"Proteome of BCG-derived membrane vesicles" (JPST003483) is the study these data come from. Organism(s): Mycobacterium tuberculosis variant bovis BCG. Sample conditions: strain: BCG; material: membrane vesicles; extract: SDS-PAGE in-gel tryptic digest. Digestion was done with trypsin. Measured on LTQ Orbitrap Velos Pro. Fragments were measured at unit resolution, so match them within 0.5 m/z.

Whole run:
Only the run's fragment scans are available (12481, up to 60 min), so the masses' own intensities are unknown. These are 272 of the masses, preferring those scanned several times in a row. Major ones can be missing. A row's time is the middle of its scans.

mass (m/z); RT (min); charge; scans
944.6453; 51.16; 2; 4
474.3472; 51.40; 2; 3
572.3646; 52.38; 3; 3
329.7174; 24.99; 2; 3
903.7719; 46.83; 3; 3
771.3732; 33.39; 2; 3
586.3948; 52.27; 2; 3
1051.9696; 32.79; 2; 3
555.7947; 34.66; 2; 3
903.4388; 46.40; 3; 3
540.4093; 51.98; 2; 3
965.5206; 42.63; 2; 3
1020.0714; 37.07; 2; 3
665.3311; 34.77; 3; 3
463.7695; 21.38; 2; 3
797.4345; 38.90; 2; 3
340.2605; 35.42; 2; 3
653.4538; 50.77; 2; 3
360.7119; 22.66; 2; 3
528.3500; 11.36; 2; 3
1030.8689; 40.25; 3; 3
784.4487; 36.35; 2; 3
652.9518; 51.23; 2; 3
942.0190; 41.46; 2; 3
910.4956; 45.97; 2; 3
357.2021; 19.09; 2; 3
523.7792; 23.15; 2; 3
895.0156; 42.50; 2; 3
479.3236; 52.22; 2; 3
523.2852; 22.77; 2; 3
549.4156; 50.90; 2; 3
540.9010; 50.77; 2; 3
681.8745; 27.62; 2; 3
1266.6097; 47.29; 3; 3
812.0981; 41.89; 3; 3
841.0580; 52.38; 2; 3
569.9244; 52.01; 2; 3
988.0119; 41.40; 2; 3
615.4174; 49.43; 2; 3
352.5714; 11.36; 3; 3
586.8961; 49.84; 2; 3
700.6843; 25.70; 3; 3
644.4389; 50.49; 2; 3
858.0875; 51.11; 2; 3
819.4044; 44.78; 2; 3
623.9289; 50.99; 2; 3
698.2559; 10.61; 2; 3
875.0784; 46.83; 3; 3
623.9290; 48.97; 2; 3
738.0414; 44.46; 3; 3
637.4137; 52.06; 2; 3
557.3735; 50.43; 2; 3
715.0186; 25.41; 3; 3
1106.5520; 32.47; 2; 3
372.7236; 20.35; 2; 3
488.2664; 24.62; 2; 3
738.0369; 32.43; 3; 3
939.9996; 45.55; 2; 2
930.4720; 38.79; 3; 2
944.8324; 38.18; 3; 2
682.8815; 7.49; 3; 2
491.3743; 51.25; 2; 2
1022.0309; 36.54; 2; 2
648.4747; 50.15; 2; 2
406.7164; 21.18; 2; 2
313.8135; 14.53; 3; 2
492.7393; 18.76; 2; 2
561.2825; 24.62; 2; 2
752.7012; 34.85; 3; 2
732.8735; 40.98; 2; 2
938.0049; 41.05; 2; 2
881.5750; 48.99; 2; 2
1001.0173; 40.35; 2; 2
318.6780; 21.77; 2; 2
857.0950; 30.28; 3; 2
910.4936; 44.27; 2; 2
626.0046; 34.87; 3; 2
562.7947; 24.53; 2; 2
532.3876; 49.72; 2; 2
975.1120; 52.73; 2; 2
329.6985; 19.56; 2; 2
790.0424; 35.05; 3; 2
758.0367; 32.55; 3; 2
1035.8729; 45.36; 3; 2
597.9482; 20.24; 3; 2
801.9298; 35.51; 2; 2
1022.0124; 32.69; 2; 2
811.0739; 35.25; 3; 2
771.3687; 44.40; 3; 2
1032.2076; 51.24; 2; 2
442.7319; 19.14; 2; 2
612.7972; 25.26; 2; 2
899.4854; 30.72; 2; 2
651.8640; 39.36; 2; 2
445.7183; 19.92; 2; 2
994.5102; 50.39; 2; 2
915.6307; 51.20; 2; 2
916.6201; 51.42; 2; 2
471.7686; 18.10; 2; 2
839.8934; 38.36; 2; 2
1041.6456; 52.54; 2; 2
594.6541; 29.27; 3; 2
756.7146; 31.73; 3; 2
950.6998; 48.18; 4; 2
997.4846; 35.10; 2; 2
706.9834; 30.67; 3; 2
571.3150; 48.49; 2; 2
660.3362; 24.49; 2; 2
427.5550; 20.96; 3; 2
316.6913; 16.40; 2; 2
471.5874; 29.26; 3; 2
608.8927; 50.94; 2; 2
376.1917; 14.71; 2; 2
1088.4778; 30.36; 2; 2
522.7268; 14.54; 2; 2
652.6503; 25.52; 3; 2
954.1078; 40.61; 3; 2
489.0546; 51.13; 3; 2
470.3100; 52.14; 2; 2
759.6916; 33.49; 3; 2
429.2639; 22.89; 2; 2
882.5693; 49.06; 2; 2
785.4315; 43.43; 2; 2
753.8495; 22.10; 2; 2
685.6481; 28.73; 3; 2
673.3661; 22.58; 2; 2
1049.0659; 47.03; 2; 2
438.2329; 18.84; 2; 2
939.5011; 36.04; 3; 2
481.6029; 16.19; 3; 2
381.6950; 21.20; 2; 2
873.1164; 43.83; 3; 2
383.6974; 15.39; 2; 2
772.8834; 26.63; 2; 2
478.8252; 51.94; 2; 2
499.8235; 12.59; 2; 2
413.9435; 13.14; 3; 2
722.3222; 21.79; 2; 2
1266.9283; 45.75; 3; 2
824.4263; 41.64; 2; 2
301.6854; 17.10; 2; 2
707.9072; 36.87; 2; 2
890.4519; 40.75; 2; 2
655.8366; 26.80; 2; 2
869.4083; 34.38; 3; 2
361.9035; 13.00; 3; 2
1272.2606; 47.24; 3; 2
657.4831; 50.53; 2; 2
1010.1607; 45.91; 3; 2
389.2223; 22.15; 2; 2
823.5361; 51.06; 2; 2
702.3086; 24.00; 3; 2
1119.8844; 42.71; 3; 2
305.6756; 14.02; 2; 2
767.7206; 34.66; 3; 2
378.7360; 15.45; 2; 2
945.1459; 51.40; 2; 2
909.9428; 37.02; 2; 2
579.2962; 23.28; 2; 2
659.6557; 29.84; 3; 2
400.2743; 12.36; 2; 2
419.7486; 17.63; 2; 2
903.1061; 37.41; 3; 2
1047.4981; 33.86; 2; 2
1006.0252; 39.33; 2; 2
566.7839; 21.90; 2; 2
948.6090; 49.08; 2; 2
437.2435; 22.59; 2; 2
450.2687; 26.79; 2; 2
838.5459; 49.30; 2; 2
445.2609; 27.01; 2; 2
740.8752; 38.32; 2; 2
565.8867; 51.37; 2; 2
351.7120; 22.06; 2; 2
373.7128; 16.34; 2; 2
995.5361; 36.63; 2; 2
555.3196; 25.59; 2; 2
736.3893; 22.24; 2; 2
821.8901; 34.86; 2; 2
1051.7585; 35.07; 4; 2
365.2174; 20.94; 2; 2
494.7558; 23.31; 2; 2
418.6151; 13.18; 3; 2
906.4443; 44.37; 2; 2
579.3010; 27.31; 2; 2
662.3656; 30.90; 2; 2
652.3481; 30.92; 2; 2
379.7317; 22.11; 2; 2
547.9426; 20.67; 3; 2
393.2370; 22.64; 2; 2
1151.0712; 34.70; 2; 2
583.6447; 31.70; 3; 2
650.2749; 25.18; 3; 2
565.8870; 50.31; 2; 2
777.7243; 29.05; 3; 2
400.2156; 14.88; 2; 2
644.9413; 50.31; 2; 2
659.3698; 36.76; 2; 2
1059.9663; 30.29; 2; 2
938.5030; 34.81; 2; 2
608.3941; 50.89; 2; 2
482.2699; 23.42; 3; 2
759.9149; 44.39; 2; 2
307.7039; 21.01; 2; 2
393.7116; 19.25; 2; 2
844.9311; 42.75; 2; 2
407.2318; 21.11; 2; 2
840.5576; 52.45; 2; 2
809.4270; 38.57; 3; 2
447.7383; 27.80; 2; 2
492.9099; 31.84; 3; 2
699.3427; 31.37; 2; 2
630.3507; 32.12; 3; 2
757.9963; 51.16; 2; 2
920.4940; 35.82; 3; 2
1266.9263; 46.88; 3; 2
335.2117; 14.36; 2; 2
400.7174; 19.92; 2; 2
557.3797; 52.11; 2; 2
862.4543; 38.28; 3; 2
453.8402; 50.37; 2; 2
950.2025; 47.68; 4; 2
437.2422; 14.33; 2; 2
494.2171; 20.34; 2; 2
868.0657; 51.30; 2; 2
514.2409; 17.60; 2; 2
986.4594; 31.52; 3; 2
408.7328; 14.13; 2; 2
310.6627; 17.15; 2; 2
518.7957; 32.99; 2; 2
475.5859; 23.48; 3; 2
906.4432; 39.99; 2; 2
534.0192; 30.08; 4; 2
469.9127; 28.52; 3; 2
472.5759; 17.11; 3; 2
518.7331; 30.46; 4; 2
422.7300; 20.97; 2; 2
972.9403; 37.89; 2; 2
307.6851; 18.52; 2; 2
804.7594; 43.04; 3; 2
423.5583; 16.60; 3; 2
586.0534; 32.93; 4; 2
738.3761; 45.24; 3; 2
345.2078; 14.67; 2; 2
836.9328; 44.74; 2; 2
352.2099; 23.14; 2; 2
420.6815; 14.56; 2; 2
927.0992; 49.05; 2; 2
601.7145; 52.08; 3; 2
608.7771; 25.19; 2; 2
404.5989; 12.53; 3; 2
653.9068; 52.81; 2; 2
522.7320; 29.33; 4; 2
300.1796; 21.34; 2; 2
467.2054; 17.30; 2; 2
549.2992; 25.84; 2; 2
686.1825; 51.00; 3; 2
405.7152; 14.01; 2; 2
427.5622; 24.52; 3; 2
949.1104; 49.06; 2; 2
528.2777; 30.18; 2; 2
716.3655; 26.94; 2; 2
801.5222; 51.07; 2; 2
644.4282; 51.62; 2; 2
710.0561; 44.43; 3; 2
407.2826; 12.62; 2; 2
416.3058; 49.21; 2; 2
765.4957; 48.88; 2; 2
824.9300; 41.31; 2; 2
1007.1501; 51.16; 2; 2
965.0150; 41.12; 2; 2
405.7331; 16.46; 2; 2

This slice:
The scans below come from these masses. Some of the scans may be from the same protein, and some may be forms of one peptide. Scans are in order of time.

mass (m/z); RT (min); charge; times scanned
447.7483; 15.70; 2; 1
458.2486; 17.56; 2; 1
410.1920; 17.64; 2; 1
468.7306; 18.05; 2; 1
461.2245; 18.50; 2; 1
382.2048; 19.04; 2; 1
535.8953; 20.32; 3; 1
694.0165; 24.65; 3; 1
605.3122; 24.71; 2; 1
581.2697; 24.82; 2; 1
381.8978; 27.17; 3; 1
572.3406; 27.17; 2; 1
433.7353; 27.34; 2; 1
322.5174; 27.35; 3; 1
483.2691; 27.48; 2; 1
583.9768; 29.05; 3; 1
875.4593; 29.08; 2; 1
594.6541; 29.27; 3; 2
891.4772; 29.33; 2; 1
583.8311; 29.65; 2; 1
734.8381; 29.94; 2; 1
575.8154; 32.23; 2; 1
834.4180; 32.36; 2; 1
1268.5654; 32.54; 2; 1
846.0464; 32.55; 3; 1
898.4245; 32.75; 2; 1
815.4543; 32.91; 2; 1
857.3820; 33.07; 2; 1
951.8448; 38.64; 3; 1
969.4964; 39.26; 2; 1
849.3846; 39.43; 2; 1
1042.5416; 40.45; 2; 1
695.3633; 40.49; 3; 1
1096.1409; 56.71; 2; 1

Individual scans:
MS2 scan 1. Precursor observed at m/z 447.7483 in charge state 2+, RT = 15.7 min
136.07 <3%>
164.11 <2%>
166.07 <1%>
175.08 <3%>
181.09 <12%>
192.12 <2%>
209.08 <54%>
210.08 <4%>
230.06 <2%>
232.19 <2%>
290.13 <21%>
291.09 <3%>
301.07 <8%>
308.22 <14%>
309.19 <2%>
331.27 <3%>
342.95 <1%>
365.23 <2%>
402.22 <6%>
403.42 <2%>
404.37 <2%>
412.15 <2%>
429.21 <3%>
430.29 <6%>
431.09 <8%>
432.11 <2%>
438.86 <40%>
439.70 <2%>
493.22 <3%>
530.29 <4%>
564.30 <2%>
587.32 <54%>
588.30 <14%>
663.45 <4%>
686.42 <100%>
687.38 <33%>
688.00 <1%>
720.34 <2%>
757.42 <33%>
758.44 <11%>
Labelled peaks:
y7: 686.42
b2: 209.08
y6: 587.32
p-H2O++: 438.86
y7 13C: 687.38
y8: 757.42
b3-H2O: 290.13
y6 13C: 588.30
b3: 308.22
a2: 181.09
y8 13C: 758.44
y4: 402.22
y5: 530.29
b7: 663.45
b5: 493.22
y1: 175.08
y3: 331.27
y2: 232.19
b4: 365.23
b6: 564.30
y4 13C: 403.42
b8: 720.34
Sequences that fit:
* HAVGQAVGR (confidence 99%)

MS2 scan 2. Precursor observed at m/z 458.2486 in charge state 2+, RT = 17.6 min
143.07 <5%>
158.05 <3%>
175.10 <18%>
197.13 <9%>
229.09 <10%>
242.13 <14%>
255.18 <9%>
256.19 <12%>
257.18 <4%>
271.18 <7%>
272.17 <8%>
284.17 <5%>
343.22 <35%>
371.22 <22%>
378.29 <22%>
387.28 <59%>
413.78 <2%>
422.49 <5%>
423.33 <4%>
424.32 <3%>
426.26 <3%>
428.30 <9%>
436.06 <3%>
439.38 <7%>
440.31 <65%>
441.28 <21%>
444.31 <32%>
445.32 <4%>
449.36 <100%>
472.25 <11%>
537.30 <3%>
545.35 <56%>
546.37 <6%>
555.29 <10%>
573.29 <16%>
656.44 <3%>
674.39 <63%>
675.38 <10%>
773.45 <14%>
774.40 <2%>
Labelled peaks:
p-H2O++: 449.36
y6: 674.39
y7++: 387.28
y5: 545.35
y3: 343.22
y4: 444.31
b4: 371.22
y7-H2O++: 378.29
y1: 175.10
b6: 573.29
b3: 242.13
y7: 773.45
b5: 472.25
b6-H2O: 555.29
y6 13C: 675.38
y2-NH3: 229.09
y5 13C: 546.37
b2: 143.07
y4 13C: 445.32
y4-H2O: 426.26
y1-NH3: 158.05
y6-H2O: 656.44
y7 13C: 774.40
y8-H2O++: 413.78
Sequences that fit:
* AAVETTPAR (confidence 99%)

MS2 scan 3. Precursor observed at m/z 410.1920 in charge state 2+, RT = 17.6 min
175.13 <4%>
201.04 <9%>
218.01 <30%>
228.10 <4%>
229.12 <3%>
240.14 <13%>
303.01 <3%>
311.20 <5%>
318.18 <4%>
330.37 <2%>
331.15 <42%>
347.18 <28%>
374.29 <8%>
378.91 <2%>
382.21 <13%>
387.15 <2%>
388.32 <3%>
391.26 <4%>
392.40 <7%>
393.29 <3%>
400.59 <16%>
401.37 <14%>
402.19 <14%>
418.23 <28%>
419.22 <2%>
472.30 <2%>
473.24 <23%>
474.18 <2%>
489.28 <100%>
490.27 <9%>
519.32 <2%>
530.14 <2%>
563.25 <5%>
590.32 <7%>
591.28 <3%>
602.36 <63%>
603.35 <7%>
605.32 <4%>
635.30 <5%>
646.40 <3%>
Labelled peaks:
y5: 489.28
y6: 602.36
b3: 331.15
b2: 218.01
y3: 347.18
y4: 418.23
b5: 473.24
b4: 402.19
y5 13C: 490.27
y6 13C: 603.35
y1: 175.13
y5-NH3: 472.30
y4 13C: 419.22
b5 13C: 474.18
Sequences that fit:
* GC(cam)IAAGDR (confidence 99%)

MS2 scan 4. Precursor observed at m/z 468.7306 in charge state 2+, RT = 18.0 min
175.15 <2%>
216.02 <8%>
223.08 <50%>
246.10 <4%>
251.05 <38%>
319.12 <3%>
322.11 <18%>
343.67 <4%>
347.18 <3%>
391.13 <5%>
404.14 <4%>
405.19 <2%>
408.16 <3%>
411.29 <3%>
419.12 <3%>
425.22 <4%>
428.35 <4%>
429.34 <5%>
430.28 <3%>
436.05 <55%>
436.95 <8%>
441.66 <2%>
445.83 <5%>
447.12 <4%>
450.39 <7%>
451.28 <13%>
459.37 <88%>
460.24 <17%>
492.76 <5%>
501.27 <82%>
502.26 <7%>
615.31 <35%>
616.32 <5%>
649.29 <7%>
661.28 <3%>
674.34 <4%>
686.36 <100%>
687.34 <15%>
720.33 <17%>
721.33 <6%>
Labelled peaks:
y7: 686.36
p-H2O++: 459.37
y5: 501.27
b4: 436.05
a2: 223.08
b2: 251.05
y6: 615.31
b3: 322.11
y7 13C: 687.34
b4 13C: 436.95
y5 13C: 502.26
y6 13C: 616.32
y2: 246.10
y4: 404.14
y8++: 425.22
y7++: 343.67
b4-NH3: 419.12
a4: 408.16
y3: 347.18
y1: 175.15
Sequences that fit:
* SYANPGTAR (confidence 99%)

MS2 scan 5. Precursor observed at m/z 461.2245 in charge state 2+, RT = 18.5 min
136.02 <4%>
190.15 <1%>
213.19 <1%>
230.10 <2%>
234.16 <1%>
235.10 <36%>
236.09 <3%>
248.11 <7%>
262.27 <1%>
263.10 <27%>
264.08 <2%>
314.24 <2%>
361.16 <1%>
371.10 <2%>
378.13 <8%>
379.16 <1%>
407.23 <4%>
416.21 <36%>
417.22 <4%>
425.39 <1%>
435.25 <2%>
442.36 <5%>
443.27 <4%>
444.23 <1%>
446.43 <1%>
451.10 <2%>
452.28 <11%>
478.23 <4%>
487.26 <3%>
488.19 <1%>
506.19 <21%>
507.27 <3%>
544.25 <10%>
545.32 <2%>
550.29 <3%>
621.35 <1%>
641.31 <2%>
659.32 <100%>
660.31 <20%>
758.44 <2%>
Labelled peaks:
y7: 659.32
a2: 235.10
y4: 416.21
b2: 263.10
b5: 506.19
b7: 660.31
p-H2O++: 452.28
y6: 544.25
b3: 378.13
a4: 407.23
a5: 478.23
y5: 487.26
b5 13C: 507.27
y6 13C: 545.32
b3 13C: 379.16
Sequences that fit:
* YVDGAPGSR (confidence 99%)

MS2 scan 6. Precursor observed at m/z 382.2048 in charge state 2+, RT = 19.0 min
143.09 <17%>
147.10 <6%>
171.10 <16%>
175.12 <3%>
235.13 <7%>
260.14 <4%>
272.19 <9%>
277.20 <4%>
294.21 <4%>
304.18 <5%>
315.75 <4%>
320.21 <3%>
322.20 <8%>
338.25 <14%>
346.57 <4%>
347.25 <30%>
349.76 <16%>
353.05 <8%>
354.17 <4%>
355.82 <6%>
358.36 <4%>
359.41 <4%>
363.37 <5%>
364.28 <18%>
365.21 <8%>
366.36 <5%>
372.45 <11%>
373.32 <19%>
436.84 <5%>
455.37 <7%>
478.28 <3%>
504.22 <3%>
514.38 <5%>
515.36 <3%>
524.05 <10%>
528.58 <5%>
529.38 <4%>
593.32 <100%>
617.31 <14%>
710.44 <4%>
Labelled peaks:
y5: 593.32
p-H2O++: 373.32
a2: 143.09
b2: 171.10
b6: 617.31
y1: 147.10
y2: 260.14
y4: 478.28
b5: 504.22
Sequences that fit:
* AVDM(ox)AIK (confidence 98%)

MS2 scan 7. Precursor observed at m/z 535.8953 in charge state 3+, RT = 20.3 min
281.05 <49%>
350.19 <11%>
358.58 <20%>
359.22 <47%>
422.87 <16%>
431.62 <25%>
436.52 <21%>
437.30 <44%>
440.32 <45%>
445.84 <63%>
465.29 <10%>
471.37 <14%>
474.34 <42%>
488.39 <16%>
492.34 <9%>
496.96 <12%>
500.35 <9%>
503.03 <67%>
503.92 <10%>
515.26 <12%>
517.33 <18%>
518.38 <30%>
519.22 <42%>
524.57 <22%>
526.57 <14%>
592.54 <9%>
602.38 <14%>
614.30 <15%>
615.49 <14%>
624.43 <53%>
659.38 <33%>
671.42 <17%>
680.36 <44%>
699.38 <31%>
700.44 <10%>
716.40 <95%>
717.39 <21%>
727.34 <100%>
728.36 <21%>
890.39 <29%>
Labelled peaks:
b7: 727.34
y7 or b14++: 716.40
b10++: 503.03
b8++: 445.84
b12++: 624.43
y3: 359.22
y8++: 440.32
b9++: 474.34
y6: 659.38
b8: 890.39
b7 13C: 728.36
y7++: 358.58
y4: 488.39
b6: 614.30
y5: 602.38
y9++: 496.96
b9-H2O++: 465.29
Sequences that fit:
* HC(cam)GSGDLYGGNEPSR (confidence 99%)

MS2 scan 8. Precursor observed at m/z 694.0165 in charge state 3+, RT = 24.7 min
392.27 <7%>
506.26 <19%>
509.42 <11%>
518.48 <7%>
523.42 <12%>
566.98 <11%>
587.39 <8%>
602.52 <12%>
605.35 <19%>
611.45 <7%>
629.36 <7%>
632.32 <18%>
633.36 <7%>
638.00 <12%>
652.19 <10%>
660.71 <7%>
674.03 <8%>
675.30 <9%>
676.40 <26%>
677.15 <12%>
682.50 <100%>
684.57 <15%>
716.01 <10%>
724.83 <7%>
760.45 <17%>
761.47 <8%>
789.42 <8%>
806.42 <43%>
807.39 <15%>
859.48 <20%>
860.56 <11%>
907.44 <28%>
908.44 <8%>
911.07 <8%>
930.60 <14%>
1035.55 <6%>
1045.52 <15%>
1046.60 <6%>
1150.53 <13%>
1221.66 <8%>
Labelled peaks:
y8: 806.42
y9: 907.44
b8: 859.48
y5: 506.26
y6: 605.35
b6: 632.32
b7: 760.45
b10: 1045.52
y8 13C: 807.39
b9: 930.60
y11: 1150.53
y12-H2O++: 602.52
b12++: 638.00
b10++: 523.42
y10-H2O++: 509.42
y11-H2O++: 566.98
b8 13C: 860.56
y14-H2O++: 716.01
y7-NH3: 675.30
b11++ or y6-H2O: 587.39
y8-NH3 or y15-H2O++: 789.42
y18-H2O++: 911.07
y9 13C: 908.44
b7 13C: 761.47
y12: 1221.66
y12++: 611.45
y13++: 660.71
y10++: 518.48
y14++: 724.83
b6 13C: 633.36
y4: 392.27
b10 13C: 1046.60
y10: 1035.55
Sequences that fit:
* LKDAGFQVADQTNSVNSSAK (confidence 99%)

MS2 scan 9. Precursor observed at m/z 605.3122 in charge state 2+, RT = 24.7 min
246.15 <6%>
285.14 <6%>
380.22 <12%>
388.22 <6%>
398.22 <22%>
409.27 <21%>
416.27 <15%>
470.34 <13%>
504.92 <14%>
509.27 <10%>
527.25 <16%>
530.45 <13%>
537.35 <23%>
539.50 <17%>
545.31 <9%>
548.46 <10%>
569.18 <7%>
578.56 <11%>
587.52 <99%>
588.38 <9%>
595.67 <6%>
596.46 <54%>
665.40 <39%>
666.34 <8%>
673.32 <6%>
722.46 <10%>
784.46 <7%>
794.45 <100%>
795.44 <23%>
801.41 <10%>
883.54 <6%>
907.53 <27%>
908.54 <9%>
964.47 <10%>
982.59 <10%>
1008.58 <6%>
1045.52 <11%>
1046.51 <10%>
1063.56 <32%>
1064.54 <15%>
Labelled peaks:
y6: 794.45
p-H2O++: 596.46
y5: 665.40
b10: 1063.56
y7: 907.53
y6 13C: 795.44
y4: 537.35
b5-H2O: 398.22
y3: 409.27
y9-H2O++: 539.50
b6-H2O: 527.25
b10 13C: 1064.54
b5: 416.27
y8++: 504.92
b10-H2O: 1045.52
b8: 801.41
y9++: 548.46
b9: 964.47
y7 13C: 908.54
b6: 545.31
y5 13C: 666.34
b8-NH3: 784.46
b7: 673.32
b4-H2O: 285.14
y2: 246.15
a5: 388.22
y8: 1008.58
Sequences that fit:
* GGSTLEQQYVK (confidence 99%)

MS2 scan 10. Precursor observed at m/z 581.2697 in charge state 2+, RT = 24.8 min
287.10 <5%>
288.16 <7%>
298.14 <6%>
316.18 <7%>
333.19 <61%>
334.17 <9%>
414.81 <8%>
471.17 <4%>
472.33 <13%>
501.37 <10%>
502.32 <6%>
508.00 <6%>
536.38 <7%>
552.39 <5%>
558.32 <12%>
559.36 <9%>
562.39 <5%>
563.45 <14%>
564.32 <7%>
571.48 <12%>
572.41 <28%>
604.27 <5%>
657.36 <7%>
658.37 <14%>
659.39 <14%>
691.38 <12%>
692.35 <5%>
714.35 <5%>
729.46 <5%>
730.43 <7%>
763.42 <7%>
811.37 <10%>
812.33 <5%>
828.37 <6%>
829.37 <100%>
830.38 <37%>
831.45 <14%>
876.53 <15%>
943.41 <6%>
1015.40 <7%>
Labelled peaks:
b8: 829.37
y2: 333.19
b8 13C: 830.38
p-H2O++: 572.41
y8++: 472.33
b5: 558.32
y6: 691.38
b8-H2O or y7-NH3: 811.37
b3: 334.17
y7++: 414.81
b9: 1015.40
y7: 828.37
y8: 943.41
b7: 714.35
y5: 604.27
y6 13C: 692.35
b4: 471.17
Sequences that fit:
* FADHSGVDWK (confidence 99%)

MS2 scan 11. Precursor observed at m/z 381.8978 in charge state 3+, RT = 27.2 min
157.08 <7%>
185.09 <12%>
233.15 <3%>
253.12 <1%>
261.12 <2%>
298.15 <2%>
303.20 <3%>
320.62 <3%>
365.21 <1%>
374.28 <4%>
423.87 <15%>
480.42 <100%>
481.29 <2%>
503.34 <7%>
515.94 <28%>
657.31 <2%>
Labelled peaks:
y8++: 480.42
y9++: 515.94
y7++: 423.87
b2: 185.09
y6++: 374.28
y8+++: 320.62
y2: 303.20
b3: 298.15
Sequences that fit:
* LAIVSIEDKR (confidence 99%)

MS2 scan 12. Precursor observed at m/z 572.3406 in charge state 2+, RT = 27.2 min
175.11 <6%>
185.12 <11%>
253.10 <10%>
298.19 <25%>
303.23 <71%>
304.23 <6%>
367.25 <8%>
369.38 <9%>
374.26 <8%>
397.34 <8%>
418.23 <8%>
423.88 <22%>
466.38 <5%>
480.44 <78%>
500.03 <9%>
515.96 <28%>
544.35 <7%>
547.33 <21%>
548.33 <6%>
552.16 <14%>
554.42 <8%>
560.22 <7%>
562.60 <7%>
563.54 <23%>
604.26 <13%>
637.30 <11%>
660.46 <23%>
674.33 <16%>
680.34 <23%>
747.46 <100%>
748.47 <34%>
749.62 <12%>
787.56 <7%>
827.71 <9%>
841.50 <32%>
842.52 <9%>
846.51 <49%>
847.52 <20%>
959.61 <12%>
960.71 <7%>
The same neutral mass as scan 11, in a different charge state and at about the same time. Shared peaks include scan 11's b2, b3, y2, y6++, y7++, y8++ and y9++.
Labelled peaks:
y6: 747.46
y8++: 480.44
y2: 303.23
y7: 846.51
y6 13C: 748.47
b8: 841.50
y9++: 515.96
b3: 298.19
y5: 660.46
p-H2O++: 563.54
y7++: 423.88
y4: 547.33
y7 13C: 847.52
y8: 959.61
b2: 185.12
b8 13C: 842.52
a4: 369.38
y3: 418.23
b4: 397.34
y6++: 374.26
y8 13C: 960.71
y1: 175.11
y4 13C: 548.33
b5-H2O: 466.38
Sequences that fit:
* LAIVSIEDKR (confidence 99%)

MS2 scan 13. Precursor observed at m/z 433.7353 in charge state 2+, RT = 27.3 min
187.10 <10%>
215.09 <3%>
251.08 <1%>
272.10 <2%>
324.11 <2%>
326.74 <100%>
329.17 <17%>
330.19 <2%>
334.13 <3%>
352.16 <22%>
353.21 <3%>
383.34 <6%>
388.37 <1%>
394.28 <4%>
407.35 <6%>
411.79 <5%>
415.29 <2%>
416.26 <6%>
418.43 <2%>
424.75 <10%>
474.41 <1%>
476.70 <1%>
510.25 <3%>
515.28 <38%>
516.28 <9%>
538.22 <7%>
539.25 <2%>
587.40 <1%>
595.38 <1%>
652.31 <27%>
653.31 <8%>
Labelled peaks:
y5++: 326.74
y4: 515.28
y5: 652.31
b3: 352.16
y3: 329.17
p-H2O++: 424.75
a2: 187.10
y4 13C: 516.28
y5 13C: 653.31
b4: 538.22
y6++: 383.34
b2: 215.09
a4: 510.25
b3-H2O: 334.13
b3 13C: 353.21
a3: 324.11
b4 13C: 539.25
y2: 272.10
Sequences that fit:
* TLHWGPR (confidence 99%)

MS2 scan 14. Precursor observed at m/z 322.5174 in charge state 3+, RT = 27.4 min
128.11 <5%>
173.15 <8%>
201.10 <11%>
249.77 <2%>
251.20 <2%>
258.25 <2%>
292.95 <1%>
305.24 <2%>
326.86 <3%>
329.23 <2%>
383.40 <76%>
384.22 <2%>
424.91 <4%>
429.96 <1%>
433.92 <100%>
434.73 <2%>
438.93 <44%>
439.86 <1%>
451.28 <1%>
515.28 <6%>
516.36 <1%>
Against scan 13, this peptide measures about 99.07 Da heavier. Shared peaks include scan 13's y4, y5++ and y6++. Shifted by that mass: that scan's b3 to 451.28 (b4 here).
Labelled peaks:
y7++: 433.92
y6++: 383.40
b2: 201.10
a2: 173.15
y4: 515.28
y7-H2O++: 424.91
y5++: 326.86
y4++: 258.25
y4 13C: 516.36
b4: 451.28
Sequences that fit:
* VTLHWGPR (confidence 99%)

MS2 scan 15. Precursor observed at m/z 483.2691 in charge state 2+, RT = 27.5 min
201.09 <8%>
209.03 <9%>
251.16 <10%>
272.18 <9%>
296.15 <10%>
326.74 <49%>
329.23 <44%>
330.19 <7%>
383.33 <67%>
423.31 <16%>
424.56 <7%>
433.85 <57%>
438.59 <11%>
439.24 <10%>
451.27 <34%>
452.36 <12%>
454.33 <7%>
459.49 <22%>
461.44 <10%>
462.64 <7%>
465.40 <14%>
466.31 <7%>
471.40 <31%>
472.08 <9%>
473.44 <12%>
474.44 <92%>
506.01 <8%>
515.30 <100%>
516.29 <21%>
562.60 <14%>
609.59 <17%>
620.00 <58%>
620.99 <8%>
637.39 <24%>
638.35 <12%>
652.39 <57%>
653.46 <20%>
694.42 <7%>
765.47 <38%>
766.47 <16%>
The same neutral mass as scan 14, in a different charge state and at about the same time. The peaks in common include scan 14's b2, b4, y4, y5++, y6++ and y7++.
Labelled peaks:
y4: 515.30
p-H2O++: 474.44
y6++: 383.33
y5: 652.39
y7++: 433.85
y5++: 326.74
y3: 329.23
y6: 765.47
b4: 451.27
b5: 637.39
y4 13C: 516.29
y5 13C: 653.46
a4: 423.31
y6 13C: 766.47
b5 13C: 638.35
b4 13C: 452.36
b3-H2O: 296.15
y2: 272.18
b2: 201.09
b6: 694.42
Sequences that fit:
* VTLHWGPR (confidence 99%)

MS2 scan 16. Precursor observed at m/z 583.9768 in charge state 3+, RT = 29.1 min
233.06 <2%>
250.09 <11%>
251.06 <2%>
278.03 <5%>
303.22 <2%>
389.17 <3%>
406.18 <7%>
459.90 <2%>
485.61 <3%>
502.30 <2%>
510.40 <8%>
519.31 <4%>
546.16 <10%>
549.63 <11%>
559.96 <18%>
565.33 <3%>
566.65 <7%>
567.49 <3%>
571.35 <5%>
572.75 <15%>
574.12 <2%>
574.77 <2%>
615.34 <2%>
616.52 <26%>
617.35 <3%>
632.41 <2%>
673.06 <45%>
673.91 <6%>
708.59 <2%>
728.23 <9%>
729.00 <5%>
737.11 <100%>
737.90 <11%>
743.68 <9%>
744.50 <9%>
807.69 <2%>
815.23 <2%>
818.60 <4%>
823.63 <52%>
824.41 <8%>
Labelled peaks:
y13++: 737.11
y12++: 673.06
y11++: 616.52
y10++: 559.96
a2: 250.09
y14+++: 546.16
y13-H2O++ or y13-NH3++: 728.23
y9++: 510.40
b3: 406.18
b2: 278.03
y14++: 818.60
b4: 519.31
b3-NH3: 389.17
y8++: 459.90
Sequences that fit:
* NYQLLVTAQTDAEKR (confidence 99%)

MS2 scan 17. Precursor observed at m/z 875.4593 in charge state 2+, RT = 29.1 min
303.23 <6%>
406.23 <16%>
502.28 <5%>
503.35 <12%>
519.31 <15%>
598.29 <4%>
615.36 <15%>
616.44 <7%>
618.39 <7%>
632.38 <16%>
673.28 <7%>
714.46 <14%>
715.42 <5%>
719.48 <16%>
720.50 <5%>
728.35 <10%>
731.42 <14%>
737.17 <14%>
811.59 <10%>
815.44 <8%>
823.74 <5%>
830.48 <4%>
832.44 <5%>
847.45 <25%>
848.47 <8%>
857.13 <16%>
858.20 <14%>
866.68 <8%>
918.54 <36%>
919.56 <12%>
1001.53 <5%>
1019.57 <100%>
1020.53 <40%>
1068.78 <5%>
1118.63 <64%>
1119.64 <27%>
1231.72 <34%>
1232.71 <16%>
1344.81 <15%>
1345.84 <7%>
The same neutral mass as scan 16, at another charge and at about the same time. Recurring here: scan 16's b3, b4 and y13++.
Labelled peaks:
y9: 1019.57
y10: 1118.63
y9 13C: 1020.53
y8: 918.54
y11: 1231.72
y10 13C: 1119.64
y7: 847.45
y11 13C: 1232.71
b5: 632.38
y6: 719.48
b3: 406.23
b4: 519.31
y12: 1344.81
b5-NH3: 615.36
b6-NH3: 714.46
b6: 731.42
y13++: 737.17
y8 13C: 919.56
y4: 503.35
y7 13C: 848.47
p-H2O++: 866.68
b7-NH3: 815.44
y12 13C: 1345.84
y5: 618.39
y2: 303.23
b7: 832.44
y6 13C: 720.50
y9-H2O: 1001.53
b6-NH3 13C: 715.42
b4-NH3: 502.28
y7-NH3: 830.48
Sequences that fit:
* NYQLLVTAQTDAEKR (confidence 99%)

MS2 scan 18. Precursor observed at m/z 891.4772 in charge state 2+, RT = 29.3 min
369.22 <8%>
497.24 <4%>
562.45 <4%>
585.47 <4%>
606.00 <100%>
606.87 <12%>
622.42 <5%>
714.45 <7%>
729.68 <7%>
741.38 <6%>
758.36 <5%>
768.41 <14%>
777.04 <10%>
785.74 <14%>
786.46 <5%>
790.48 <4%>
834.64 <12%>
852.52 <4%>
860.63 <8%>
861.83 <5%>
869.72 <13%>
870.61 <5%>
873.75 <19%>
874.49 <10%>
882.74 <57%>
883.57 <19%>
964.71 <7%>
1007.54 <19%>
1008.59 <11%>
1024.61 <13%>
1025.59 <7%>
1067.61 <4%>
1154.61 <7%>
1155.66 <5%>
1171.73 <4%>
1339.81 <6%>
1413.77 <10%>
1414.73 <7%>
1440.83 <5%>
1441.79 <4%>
Labelled peaks:
p-H2O++: 882.74
y9-NH3: 1007.54
y6 or y14++: 785.74
y6-NH3: 768.41
y9: 1024.61
y15++: 834.64
y9-NH3 13C: 1008.59
y14-H2O++: 777.04
b13: 1413.77
y3: 369.22
y13++: 729.68
b13 13C: 1414.73
y9 13C: 1025.59
y10-NH3: 1154.61
y12-NH3: 1339.81
b7-NH3: 741.38
y13-NH3: 1440.83
y5: 622.42
b7: 758.36
y10-NH3 13C: 1155.66
y13-NH3 13C: 1441.79
y10: 1171.73
Sequences that fit:
* NPLTGQFPAAYPRPPR (confidence 90%)

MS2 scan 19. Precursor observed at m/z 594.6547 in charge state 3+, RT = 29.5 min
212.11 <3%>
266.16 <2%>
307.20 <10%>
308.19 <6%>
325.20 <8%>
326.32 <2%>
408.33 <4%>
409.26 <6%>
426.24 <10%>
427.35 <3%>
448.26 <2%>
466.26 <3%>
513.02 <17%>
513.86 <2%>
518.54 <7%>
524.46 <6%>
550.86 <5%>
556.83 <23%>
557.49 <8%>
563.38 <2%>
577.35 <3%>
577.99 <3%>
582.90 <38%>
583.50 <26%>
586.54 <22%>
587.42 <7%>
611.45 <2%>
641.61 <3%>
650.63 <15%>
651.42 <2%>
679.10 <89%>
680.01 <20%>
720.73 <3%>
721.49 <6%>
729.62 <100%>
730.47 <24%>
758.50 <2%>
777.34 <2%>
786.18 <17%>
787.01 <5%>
Labelled peaks:
y13++: 729.62
y12++: 679.10
y15+++: 556.83
y10++: 586.54
y9++: 513.02
y14++: 786.18
y11++: 650.63
b4: 426.24
b3-H2O: 307.20
b3: 325.20
b4-NH3: 409.26
b5-NH3: 466.26
b4 13C: 427.35
b2: 212.11
b6: 611.45
b7: 758.50
Sequences that fit:
* NPLTGQFPAAYPRPPR (confidence 90%)

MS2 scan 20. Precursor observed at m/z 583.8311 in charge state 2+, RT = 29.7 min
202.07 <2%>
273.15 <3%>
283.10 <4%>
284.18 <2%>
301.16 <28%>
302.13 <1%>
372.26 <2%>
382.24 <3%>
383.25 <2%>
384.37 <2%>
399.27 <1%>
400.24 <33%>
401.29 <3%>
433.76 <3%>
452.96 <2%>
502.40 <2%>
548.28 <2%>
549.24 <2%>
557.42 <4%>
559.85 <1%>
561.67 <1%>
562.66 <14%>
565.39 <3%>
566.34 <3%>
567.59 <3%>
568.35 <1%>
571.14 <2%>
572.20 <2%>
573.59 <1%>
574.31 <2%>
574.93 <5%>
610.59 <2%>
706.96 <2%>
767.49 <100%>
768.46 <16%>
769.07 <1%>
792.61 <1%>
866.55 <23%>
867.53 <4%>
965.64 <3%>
Labelled peaks:
y7: 767.49
b4: 400.24
b3: 301.16
y8: 866.55
y7 13C: 768.46
p-H2O++: 574.93
y5: 557.42
b3-H2O: 283.10
y8 13C: 867.53
b4-H2O: 382.24
b4 13C: 401.29
y9: 965.64
a3: 273.15
y8++: 433.76
b2: 202.07
Sequences that fit:
* NSVVPLPDAVR (confidence 99%)

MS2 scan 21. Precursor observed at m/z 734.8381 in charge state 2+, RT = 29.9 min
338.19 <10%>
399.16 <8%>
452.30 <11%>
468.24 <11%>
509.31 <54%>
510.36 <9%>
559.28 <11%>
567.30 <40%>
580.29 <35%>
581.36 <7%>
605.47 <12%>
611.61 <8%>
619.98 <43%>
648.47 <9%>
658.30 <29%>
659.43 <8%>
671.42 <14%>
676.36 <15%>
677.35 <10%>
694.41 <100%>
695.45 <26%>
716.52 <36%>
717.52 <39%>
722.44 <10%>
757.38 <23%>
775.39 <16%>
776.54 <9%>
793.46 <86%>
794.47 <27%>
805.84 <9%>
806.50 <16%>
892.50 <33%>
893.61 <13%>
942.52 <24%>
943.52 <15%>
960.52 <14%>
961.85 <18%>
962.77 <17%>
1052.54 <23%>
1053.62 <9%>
Labelled peaks:
y6: 694.41
y7: 793.46
y4: 509.31
y10++: 619.98
y5: 580.29
y8: 892.50
b5-H2O: 658.30
y7 13C: 794.47
y6 13C: 695.45
b8-H2O: 942.52
b6-H2O: 757.38
y9: 1052.54
b6: 775.39
b5: 676.36
b8-H2O 13C: 943.52
b8: 960.52
y8 13C: 893.61
b4-H2O: 559.28
y3: 452.30
y2: 338.19
b6 13C: 776.54
y4 13C: 510.36
y9 13C: 1053.62
b3-H2O: 399.16
b5-H2O 13C: 659.43
y5 13C: 581.36
Sequences that fit:
* ETWC(cam)VVNAGNYR (confidence 99%)

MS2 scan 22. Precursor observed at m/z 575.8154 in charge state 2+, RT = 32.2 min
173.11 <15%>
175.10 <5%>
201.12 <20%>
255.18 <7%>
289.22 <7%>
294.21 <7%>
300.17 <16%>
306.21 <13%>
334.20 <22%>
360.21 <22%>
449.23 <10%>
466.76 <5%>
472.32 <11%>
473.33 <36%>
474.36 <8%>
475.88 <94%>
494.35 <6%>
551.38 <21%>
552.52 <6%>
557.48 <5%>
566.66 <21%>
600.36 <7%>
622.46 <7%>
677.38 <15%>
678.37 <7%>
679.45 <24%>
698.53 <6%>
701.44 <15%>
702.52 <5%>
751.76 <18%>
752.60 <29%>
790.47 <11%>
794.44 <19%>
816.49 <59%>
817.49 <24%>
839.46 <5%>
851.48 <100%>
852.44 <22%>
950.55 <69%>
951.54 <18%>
Labelled peaks:
y9: 851.48
y10++: 475.88
y10: 950.55
y7: 679.45
y9 13C: 852.44
y5: 551.38
p-H2O++: 566.66
b2: 201.12
y8: 794.44
y10 13C: 951.54
b3: 300.17
a2: 173.11
b5: 472.32
b7: 600.36
y6: 622.46
y2: 294.21
y5 13C: 552.52
y4: 494.35
y10-H2O++: 466.76
b10-H2O: 839.46
Sequences that fit:
* SLVGDGAGSIFK (confidence 90%)

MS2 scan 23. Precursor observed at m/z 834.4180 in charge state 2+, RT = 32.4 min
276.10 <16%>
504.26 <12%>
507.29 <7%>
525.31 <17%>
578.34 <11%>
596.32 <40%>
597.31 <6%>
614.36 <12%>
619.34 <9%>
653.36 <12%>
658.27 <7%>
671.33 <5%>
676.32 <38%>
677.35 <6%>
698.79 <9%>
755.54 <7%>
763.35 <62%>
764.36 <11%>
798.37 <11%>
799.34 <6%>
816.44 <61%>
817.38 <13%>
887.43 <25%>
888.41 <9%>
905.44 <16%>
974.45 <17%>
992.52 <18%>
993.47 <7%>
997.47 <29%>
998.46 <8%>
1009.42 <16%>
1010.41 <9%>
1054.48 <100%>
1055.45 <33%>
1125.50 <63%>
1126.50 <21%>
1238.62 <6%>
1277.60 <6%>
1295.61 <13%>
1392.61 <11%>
Labelled peaks:
y10: 1054.48
y11: 1125.50
y7: 763.35
b9-H2O: 816.44
b7-H2O: 596.32
y6: 676.32
y10 13C: 1055.45
y9: 997.47
b10-H2O: 887.43
y11 13C: 1126.50
b11: 992.52
b6-H2O: 525.31
b11-H2O: 974.45
y2: 276.10
b10: 905.44
y13: 1295.61
y4: 504.26
b7: 614.36
b8-H2O: 653.36
y7 13C: 764.36
b15: 1392.61
y5: 619.34
b10-H2O 13C: 888.41
y14++: 698.79
y9 13C: 998.46
y6-H2O: 658.27
y15++: 755.54
b11 13C: 993.47
y12: 1238.62
y6 13C: 677.35
b8: 671.33
Sequences that fit:
* GTLTGLAGYASGDLDTR (confidence 99%)

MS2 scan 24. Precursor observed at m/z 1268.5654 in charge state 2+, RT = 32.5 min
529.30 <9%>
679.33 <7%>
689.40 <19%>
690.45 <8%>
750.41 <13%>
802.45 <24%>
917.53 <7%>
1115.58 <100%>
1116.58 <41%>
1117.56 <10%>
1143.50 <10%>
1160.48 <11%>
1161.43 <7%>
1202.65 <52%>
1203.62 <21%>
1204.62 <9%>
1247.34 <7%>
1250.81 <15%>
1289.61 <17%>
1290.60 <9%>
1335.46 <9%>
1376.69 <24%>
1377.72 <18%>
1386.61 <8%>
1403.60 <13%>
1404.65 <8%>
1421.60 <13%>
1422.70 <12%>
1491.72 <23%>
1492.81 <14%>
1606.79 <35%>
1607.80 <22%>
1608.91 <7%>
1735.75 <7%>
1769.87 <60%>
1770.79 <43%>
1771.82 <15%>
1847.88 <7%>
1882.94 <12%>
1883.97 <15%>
Labelled peaks:
y10: 1115.58
y16: 1769.87
y11: 1202.65
y16 13C: 1770.79
y10 13C: 1116.58
y15: 1606.79
y13: 1376.69
y7: 802.45
y14: 1491.72
y15 13C: 1607.80
y11 13C: 1203.62
y6: 689.40
y13 13C: 1377.72
y12: 1289.61
y17 13C: 1883.97
y14 13C: 1492.81
b13: 1421.60
b7-NH3: 750.41
b13-H2O: 1403.60
y17: 1882.94
b13 13C: 1422.70
b10: 1160.48
b10-NH3: 1143.50
y12 13C: 1290.60
y5: 529.30
y6 13C: 690.45
y8: 917.53
b17: 1847.88
b10 13C: 1161.43
Sequences that fit:
* YAAANYIYDDSSSPTDLC(cam)SGPLR (confidence 99%)

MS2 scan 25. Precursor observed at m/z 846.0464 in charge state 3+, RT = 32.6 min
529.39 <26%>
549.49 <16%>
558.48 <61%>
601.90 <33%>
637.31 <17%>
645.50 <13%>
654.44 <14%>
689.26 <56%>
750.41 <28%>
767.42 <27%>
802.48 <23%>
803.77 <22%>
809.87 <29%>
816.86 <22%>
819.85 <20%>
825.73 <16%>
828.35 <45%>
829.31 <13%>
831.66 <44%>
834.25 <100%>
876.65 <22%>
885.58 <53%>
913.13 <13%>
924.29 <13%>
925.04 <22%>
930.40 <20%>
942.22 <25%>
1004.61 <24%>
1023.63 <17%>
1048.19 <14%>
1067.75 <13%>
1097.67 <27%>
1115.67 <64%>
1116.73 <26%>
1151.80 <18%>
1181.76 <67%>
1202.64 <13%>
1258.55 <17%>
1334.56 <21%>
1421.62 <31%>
The same neutral mass as scan 24, at another charge and at about the same time. Recurring here: that scan's b13, y5, y7, y10 and y11.
Labelled peaks:
b22++: 1181.76
y10: 1115.67
y10++: 558.48
y6 or y13++: 689.26
y16++: 885.58
y11++: 601.90
b13: 1421.62
b7-NH3: 750.41
b7: 767.42
y10-H2O: 1097.67
y5: 529.39
y10 13C: 1116.73
y17++: 942.22
b18++: 1004.61
y7: 802.48
y15++: 803.77
y16-H2O++: 876.65
b12: 1334.56
b8: 930.40
y21++: 1151.80
y18++: 1023.63
b6-NH3: 637.31
b19++: 1048.19
b6: 654.44
y11: 1202.64
y12++: 645.50
Sequences that fit:
* YAAANYIYDDSSSPTDLC(cam)SGPLR (confidence 99%)

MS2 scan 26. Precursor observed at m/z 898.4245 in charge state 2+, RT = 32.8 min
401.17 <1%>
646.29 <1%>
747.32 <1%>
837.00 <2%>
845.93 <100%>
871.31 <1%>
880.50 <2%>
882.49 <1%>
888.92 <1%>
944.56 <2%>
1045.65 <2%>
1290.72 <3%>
Labelled peaks: nothing assigned
Sequences that fit: no confident match

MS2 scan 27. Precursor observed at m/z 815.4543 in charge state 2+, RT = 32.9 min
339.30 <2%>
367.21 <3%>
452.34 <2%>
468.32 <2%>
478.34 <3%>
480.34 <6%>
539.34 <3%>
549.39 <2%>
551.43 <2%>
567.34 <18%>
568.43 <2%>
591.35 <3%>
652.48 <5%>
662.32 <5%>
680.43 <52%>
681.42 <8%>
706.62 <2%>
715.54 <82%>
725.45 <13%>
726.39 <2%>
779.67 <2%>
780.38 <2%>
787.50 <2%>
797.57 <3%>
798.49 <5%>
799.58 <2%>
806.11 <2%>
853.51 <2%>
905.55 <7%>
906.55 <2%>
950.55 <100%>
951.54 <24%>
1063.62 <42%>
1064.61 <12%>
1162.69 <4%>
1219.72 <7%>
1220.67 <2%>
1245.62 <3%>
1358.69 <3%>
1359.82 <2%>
Labelled peaks:
y8: 950.55
y13++: 715.54
b7: 680.43
y9: 1063.62
y8 13C: 951.54
b6: 567.34
y6: 725.45
y9 13C: 1064.61
b7 13C: 681.42
b9: 905.55
y11: 1219.72
a7: 652.48
b7-H2O: 662.32
y10: 1162.69
b13: 1358.69
y3-H2O: 367.21
b12: 1245.62
a6: 539.34
b6 13C: 568.43
y11 13C: 1220.67
b13 13C: 1359.82
b9 13C: 906.55
y6 13C: 726.39
b5: 468.32
Sequences that fit:
* AEPLGVLPQPNELPR (confidence 99%)

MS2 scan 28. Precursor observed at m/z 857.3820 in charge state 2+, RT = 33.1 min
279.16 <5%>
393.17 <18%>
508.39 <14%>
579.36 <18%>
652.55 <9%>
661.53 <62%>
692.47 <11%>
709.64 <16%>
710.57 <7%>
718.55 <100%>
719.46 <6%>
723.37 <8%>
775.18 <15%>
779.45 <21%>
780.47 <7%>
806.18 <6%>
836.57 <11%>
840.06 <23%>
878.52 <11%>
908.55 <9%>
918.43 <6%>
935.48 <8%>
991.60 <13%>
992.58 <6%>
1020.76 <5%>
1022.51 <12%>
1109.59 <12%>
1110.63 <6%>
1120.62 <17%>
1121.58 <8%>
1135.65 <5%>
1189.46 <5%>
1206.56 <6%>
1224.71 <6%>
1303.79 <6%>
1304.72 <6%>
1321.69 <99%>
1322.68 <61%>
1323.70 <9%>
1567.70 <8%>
Labelled peaks:
y13++: 718.55
y12: 1321.69
y12++: 661.53
y12 13C: 1322.68
y7: 779.45
y5: 579.36
b3: 393.17
y13-H2O++: 709.64
y4: 508.39
y10: 1109.59
y9 or b9: 1022.51
y6: 692.47
y8: 908.55
y12-H2O++: 652.55
b14: 1567.70
b8: 935.48
y7 13C: 780.47
b8-NH3: 918.43
y12-H2O: 1303.79
y11: 1224.71
y10 13C: 1110.63
b11: 1206.56
b2: 279.16
b11-NH3: 1189.46
b10: 1135.65
Sequences that fit:
* DYNPDSNESLADFVK (confidence 99%)

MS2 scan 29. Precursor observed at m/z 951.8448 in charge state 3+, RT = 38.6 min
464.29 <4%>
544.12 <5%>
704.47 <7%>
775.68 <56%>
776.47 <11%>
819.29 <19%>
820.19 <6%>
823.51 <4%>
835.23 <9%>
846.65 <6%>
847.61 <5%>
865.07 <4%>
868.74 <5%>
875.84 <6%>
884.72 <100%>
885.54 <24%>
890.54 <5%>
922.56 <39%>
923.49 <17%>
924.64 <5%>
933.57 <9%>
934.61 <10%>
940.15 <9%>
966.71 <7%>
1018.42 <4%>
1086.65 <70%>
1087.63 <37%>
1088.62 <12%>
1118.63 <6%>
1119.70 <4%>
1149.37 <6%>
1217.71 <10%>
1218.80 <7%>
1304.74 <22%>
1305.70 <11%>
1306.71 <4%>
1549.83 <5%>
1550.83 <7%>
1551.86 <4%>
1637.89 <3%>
Labelled peaks:
b17++: 884.72
y10: 1086.65
y15++: 775.68
b8: 922.56
y10 13C: 1087.63
b12: 1304.74
y16++: 819.29
b8 13C: 923.49
b12 13C: 1305.70
b11: 1217.71
b16++: 835.23
y6: 704.47
y19++: 966.71
b11 13C: 1218.80
b22++: 1149.37
b10: 1118.63
y15: 1549.83
y17++: 868.74
y8: 890.54
y10++: 544.12
b7: 823.51
b10 13C: 1119.70
Sequences that fit:
* DRPEEPVVPVVSPGPLVPVADFGPLDR (confidence 90%)

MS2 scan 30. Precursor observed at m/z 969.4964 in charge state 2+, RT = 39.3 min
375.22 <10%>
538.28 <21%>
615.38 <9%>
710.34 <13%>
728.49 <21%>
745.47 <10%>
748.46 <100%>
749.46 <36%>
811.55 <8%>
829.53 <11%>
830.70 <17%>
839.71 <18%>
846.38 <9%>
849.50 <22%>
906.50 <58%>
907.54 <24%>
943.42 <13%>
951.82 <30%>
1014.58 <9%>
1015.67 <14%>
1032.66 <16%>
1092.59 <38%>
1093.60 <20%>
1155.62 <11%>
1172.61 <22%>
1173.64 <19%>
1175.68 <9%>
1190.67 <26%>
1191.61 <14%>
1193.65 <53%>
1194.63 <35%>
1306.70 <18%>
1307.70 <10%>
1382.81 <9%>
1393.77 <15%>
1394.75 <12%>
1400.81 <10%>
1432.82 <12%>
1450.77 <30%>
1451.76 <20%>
Labelled peaks:
y6: 748.46
y8: 906.50
y11: 1193.65
y10: 1092.59
y6 13C: 749.46
y11 13C: 1194.63
y14: 1450.77
b12: 1190.67
y8 13C: 907.54
y7: 849.50
b12-H2O: 1172.61
b7-NH3: 728.49
y4: 538.28
y14 13C: 1451.76
y10 13C: 1093.60
y12: 1306.70
y16++: 839.71
b10: 1032.66
y13: 1393.77
b12 13C: 1191.61
b10-NH3: 1015.67
y13 13C: 1394.75
y14-H2O: 1432.82
b8-NH3: 829.53
b7: 745.47
b14: 1400.81
y12 13C: 1307.70
b3: 375.22
b14-H2O: 1382.81
b8: 846.38
b6-NH3: 615.38
b10-H2O: 1014.58
y11-H2O: 1175.68
Sequences that fit:
* FLNLGSLTDAGTPIFDEK (confidence 99%)

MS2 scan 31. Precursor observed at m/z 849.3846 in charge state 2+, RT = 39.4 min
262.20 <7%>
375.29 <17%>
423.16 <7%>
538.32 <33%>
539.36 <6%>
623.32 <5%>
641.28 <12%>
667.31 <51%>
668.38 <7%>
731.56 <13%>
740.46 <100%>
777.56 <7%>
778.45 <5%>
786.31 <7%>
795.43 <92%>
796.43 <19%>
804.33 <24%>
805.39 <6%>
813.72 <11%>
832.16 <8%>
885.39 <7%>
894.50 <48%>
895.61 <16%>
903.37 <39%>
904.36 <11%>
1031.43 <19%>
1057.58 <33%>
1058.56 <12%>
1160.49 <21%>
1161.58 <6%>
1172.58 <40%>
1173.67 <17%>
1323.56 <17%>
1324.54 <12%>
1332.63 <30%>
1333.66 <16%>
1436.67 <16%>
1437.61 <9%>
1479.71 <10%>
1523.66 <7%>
Labelled peaks:
y11++: 740.46
y6: 795.43
y5: 667.31
y7: 894.50
y9: 1172.58
b7: 903.37
y4: 538.32
y8: 1057.58
y10: 1332.63
b6: 804.33
b9: 1160.49
b8: 1031.43
y6 13C: 796.43
b10: 1323.56
y3: 375.29
y9 13C: 1173.67
y7 13C: 895.61
y10 13C: 1333.66
b11: 1436.67
y11-H2O++: 731.56
b10 13C: 1324.54
b5: 641.28
y8 13C: 1058.56
y12++: 813.72
b7 13C: 904.36
y11: 1479.71
b11 13C: 1437.61
b7-H2O: 885.39
y6-H2O: 777.56
y2: 262.20
y5 13C: 668.38
b6-H2O: 786.31
b12: 1523.66
b6 13C: 805.39
b9 13C: 1161.58
y4 13C: 539.36
b5-H2O: 623.32
Sequences that fit:
* AFFC(cam)DYVQEYLSR (confidence 99%)

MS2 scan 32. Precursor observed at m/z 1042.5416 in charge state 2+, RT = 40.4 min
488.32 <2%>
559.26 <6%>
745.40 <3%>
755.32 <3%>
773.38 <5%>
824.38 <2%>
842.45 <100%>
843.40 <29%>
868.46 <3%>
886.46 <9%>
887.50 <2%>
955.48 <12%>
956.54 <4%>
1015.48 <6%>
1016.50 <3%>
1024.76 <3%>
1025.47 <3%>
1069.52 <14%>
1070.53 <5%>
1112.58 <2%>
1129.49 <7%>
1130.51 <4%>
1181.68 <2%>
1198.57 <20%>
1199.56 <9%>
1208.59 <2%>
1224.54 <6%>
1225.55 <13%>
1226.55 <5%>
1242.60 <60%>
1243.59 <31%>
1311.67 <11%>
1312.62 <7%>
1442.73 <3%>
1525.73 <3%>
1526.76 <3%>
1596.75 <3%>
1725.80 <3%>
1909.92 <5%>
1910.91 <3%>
Labelled peaks:
y8: 842.45
b11: 1242.60
b11 13C: 1243.59
y8 13C: 843.40
y11: 1198.57
y10: 1069.52
b11-NH3: 1225.55
y9: 955.48
y12: 1311.67
y11 13C: 1199.56
b8: 886.46
b10: 1129.49
y12 13C: 1312.62
y5: 559.26
b9: 1015.48
b11-H2O: 1224.54
y10 13C: 1070.53
b11-NH3 13C: 1226.55
b7: 773.38
b18: 1909.92
y9 13C: 956.54
b10 13C: 1130.51
b8-H2O: 868.46
b9 13C: 1016.50
b15: 1596.75
b7-H2O: 755.32
b16: 1725.80
y13: 1442.73
b18 13C: 1910.91
y8-H2O: 824.38
b10-NH3: 1112.58
y11-NH3: 1181.68
y4: 488.32
b8 13C: 887.50
Sequences that fit:
* NVVLDTMIENLPGEAEALR (confidence 99%)

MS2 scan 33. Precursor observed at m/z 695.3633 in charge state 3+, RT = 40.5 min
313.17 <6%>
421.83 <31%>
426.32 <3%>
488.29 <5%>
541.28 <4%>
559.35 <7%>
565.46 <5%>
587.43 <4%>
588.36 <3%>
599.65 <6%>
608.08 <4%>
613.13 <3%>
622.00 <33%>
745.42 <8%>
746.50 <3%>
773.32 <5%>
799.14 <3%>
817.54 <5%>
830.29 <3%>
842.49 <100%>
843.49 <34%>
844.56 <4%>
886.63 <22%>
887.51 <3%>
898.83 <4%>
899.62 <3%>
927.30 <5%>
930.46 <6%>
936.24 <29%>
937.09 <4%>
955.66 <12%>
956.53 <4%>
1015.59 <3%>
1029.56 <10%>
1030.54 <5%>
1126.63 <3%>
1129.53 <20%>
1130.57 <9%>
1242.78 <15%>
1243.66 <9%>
Same neutral mass as scan 32, in a different charge state and at about the same time. Shared peaks include that scan's b7, b9, b10, b11, y4, y5 and y8.
Labelled peaks:
y8: 842.49
y8 13C: 843.49
b11++: 622.00
y8++: 421.83
y17++: 936.24
y16++ or b8: 886.63
b10: 1129.53
b11: 1242.78
y9 or b18++: 955.66
b11 13C: 1243.66
b10 13C: 1130.57
y7: 745.42
y5: 559.35
b3: 313.17
b10++: 565.46
y4: 488.29
b7: 773.32
b9: 1015.59
b15++: 799.14
b4: 426.32
y7 13C: 746.50
Sequences that fit:
* NVVLDTMIENLPGEAEALR (confidence 99%)

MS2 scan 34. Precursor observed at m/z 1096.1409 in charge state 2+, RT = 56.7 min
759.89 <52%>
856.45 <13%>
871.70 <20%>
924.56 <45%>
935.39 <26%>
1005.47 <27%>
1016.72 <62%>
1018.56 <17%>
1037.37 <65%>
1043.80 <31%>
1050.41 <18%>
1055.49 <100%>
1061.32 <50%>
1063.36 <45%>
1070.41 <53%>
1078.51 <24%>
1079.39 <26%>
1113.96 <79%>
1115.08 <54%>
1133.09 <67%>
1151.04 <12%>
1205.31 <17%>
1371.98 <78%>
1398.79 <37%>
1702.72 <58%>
Labelled peaks: nothing assigned
Sequences that fit: unassigned

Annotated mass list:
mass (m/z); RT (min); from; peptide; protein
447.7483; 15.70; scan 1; HAVGQAVGR; pmt
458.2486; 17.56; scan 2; AAVETTPAR; ponA2
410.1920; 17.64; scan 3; GC(cam)IAAGDR; ponA2
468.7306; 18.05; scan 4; SYANPGTAR; ponA2
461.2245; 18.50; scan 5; YVDGAPGSR; ponA2
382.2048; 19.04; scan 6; AVDM(ox)AIK; ponA2
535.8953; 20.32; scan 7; HC(cam)GSGDLYGGNEPSR; ponA2
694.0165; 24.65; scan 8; LKDAGFQVADQTNSVNSSAK; ponA2
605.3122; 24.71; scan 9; GGSTLEQQYVK; ponA2
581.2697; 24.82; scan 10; FADHSGVDWK; ponA2
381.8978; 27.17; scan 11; LAIVSIEDKR; ponA2
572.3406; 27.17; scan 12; LAIVSIEDKR; ponA2
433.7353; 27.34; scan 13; TLHWGPR; Hydrolase (A0A045ISS9)
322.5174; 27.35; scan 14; VTLHWGPR; Hydrolase (A0A045ISS9)
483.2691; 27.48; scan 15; VTLHWGPR; Hydrolase (A0A045ISS9)
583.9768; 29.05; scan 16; NYQLLVTAQTDAEKR; ponA2
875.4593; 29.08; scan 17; NYQLLVTAQTDAEKR; ponA2
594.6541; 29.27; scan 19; NPLTGQFPAAYPRPPR; Hydrolase (A0A045ISS9)
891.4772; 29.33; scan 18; NPLTGQFPAAYPRPPR; Hydrolase (A0A045ISS9)
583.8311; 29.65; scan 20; NSVVPLPDAVR; pmt
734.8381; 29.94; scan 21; ETWC(cam)VVNAGNYR; ponA2
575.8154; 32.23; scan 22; SLVGDGAGSIFK; ponA2
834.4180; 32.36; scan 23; GTLTGLAGYASGDLDTR; ponA2
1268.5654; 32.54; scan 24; YAAANYIYDDSSSPTDLC(cam)SGPLR; ponA2
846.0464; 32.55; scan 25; YAAANYIYDDSSSPTDLC(cam)SGPLR; ponA2
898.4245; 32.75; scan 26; unlabelled; -
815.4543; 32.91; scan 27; AEPLGVLPQPNELPR; ponA2
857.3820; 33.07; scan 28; DYNPDSNESLADFVK; ponA2
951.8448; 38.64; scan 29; DRPEEPVVPVVSPGPLVPVADFGPLDR; pmt
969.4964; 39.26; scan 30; FLNLGSLTDAGTPIFDEK; pmt
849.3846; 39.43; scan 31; AFFC(cam)DYVQEYLSR; ponA2
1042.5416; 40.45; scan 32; NVVLDTMIENLPGEAEALR; ponA2
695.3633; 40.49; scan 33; NVVLDTMIENLPGEAEALR; ponA2
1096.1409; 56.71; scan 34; unlabelled; -

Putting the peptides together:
- Scans 1, 20, 29 and 30: 4 peptides of Polyprenol-phosphate-mannose--protein mannosyltransferase (pmt, P9WN05). These scans cover residues 14-40, 59-76 and 310-329 of its 522 residues.
- Scans 2, 3, 4, 5, 6, 7, 8, 9, 10, 11, 12, 16, 17, 21, 22, 23, 24, 25, 27, 28, 31, 32 and 33: 19 peptides of Murein polymerase (ponA2, A0A5R1Z6W3). These scans cover residues 95-166, 250-268, 272-307, 390-401, 441-452, 481-487, 492-515, 632-669, 694-702 and 718-737 of its 810 residues.
- Scans 13, 14, 15, 18 and 19: 3 peptides of Hydrolase (cocE_1, A0A045ISS9). These scans cover residues 524-539 and 542-549 of its 561 residues.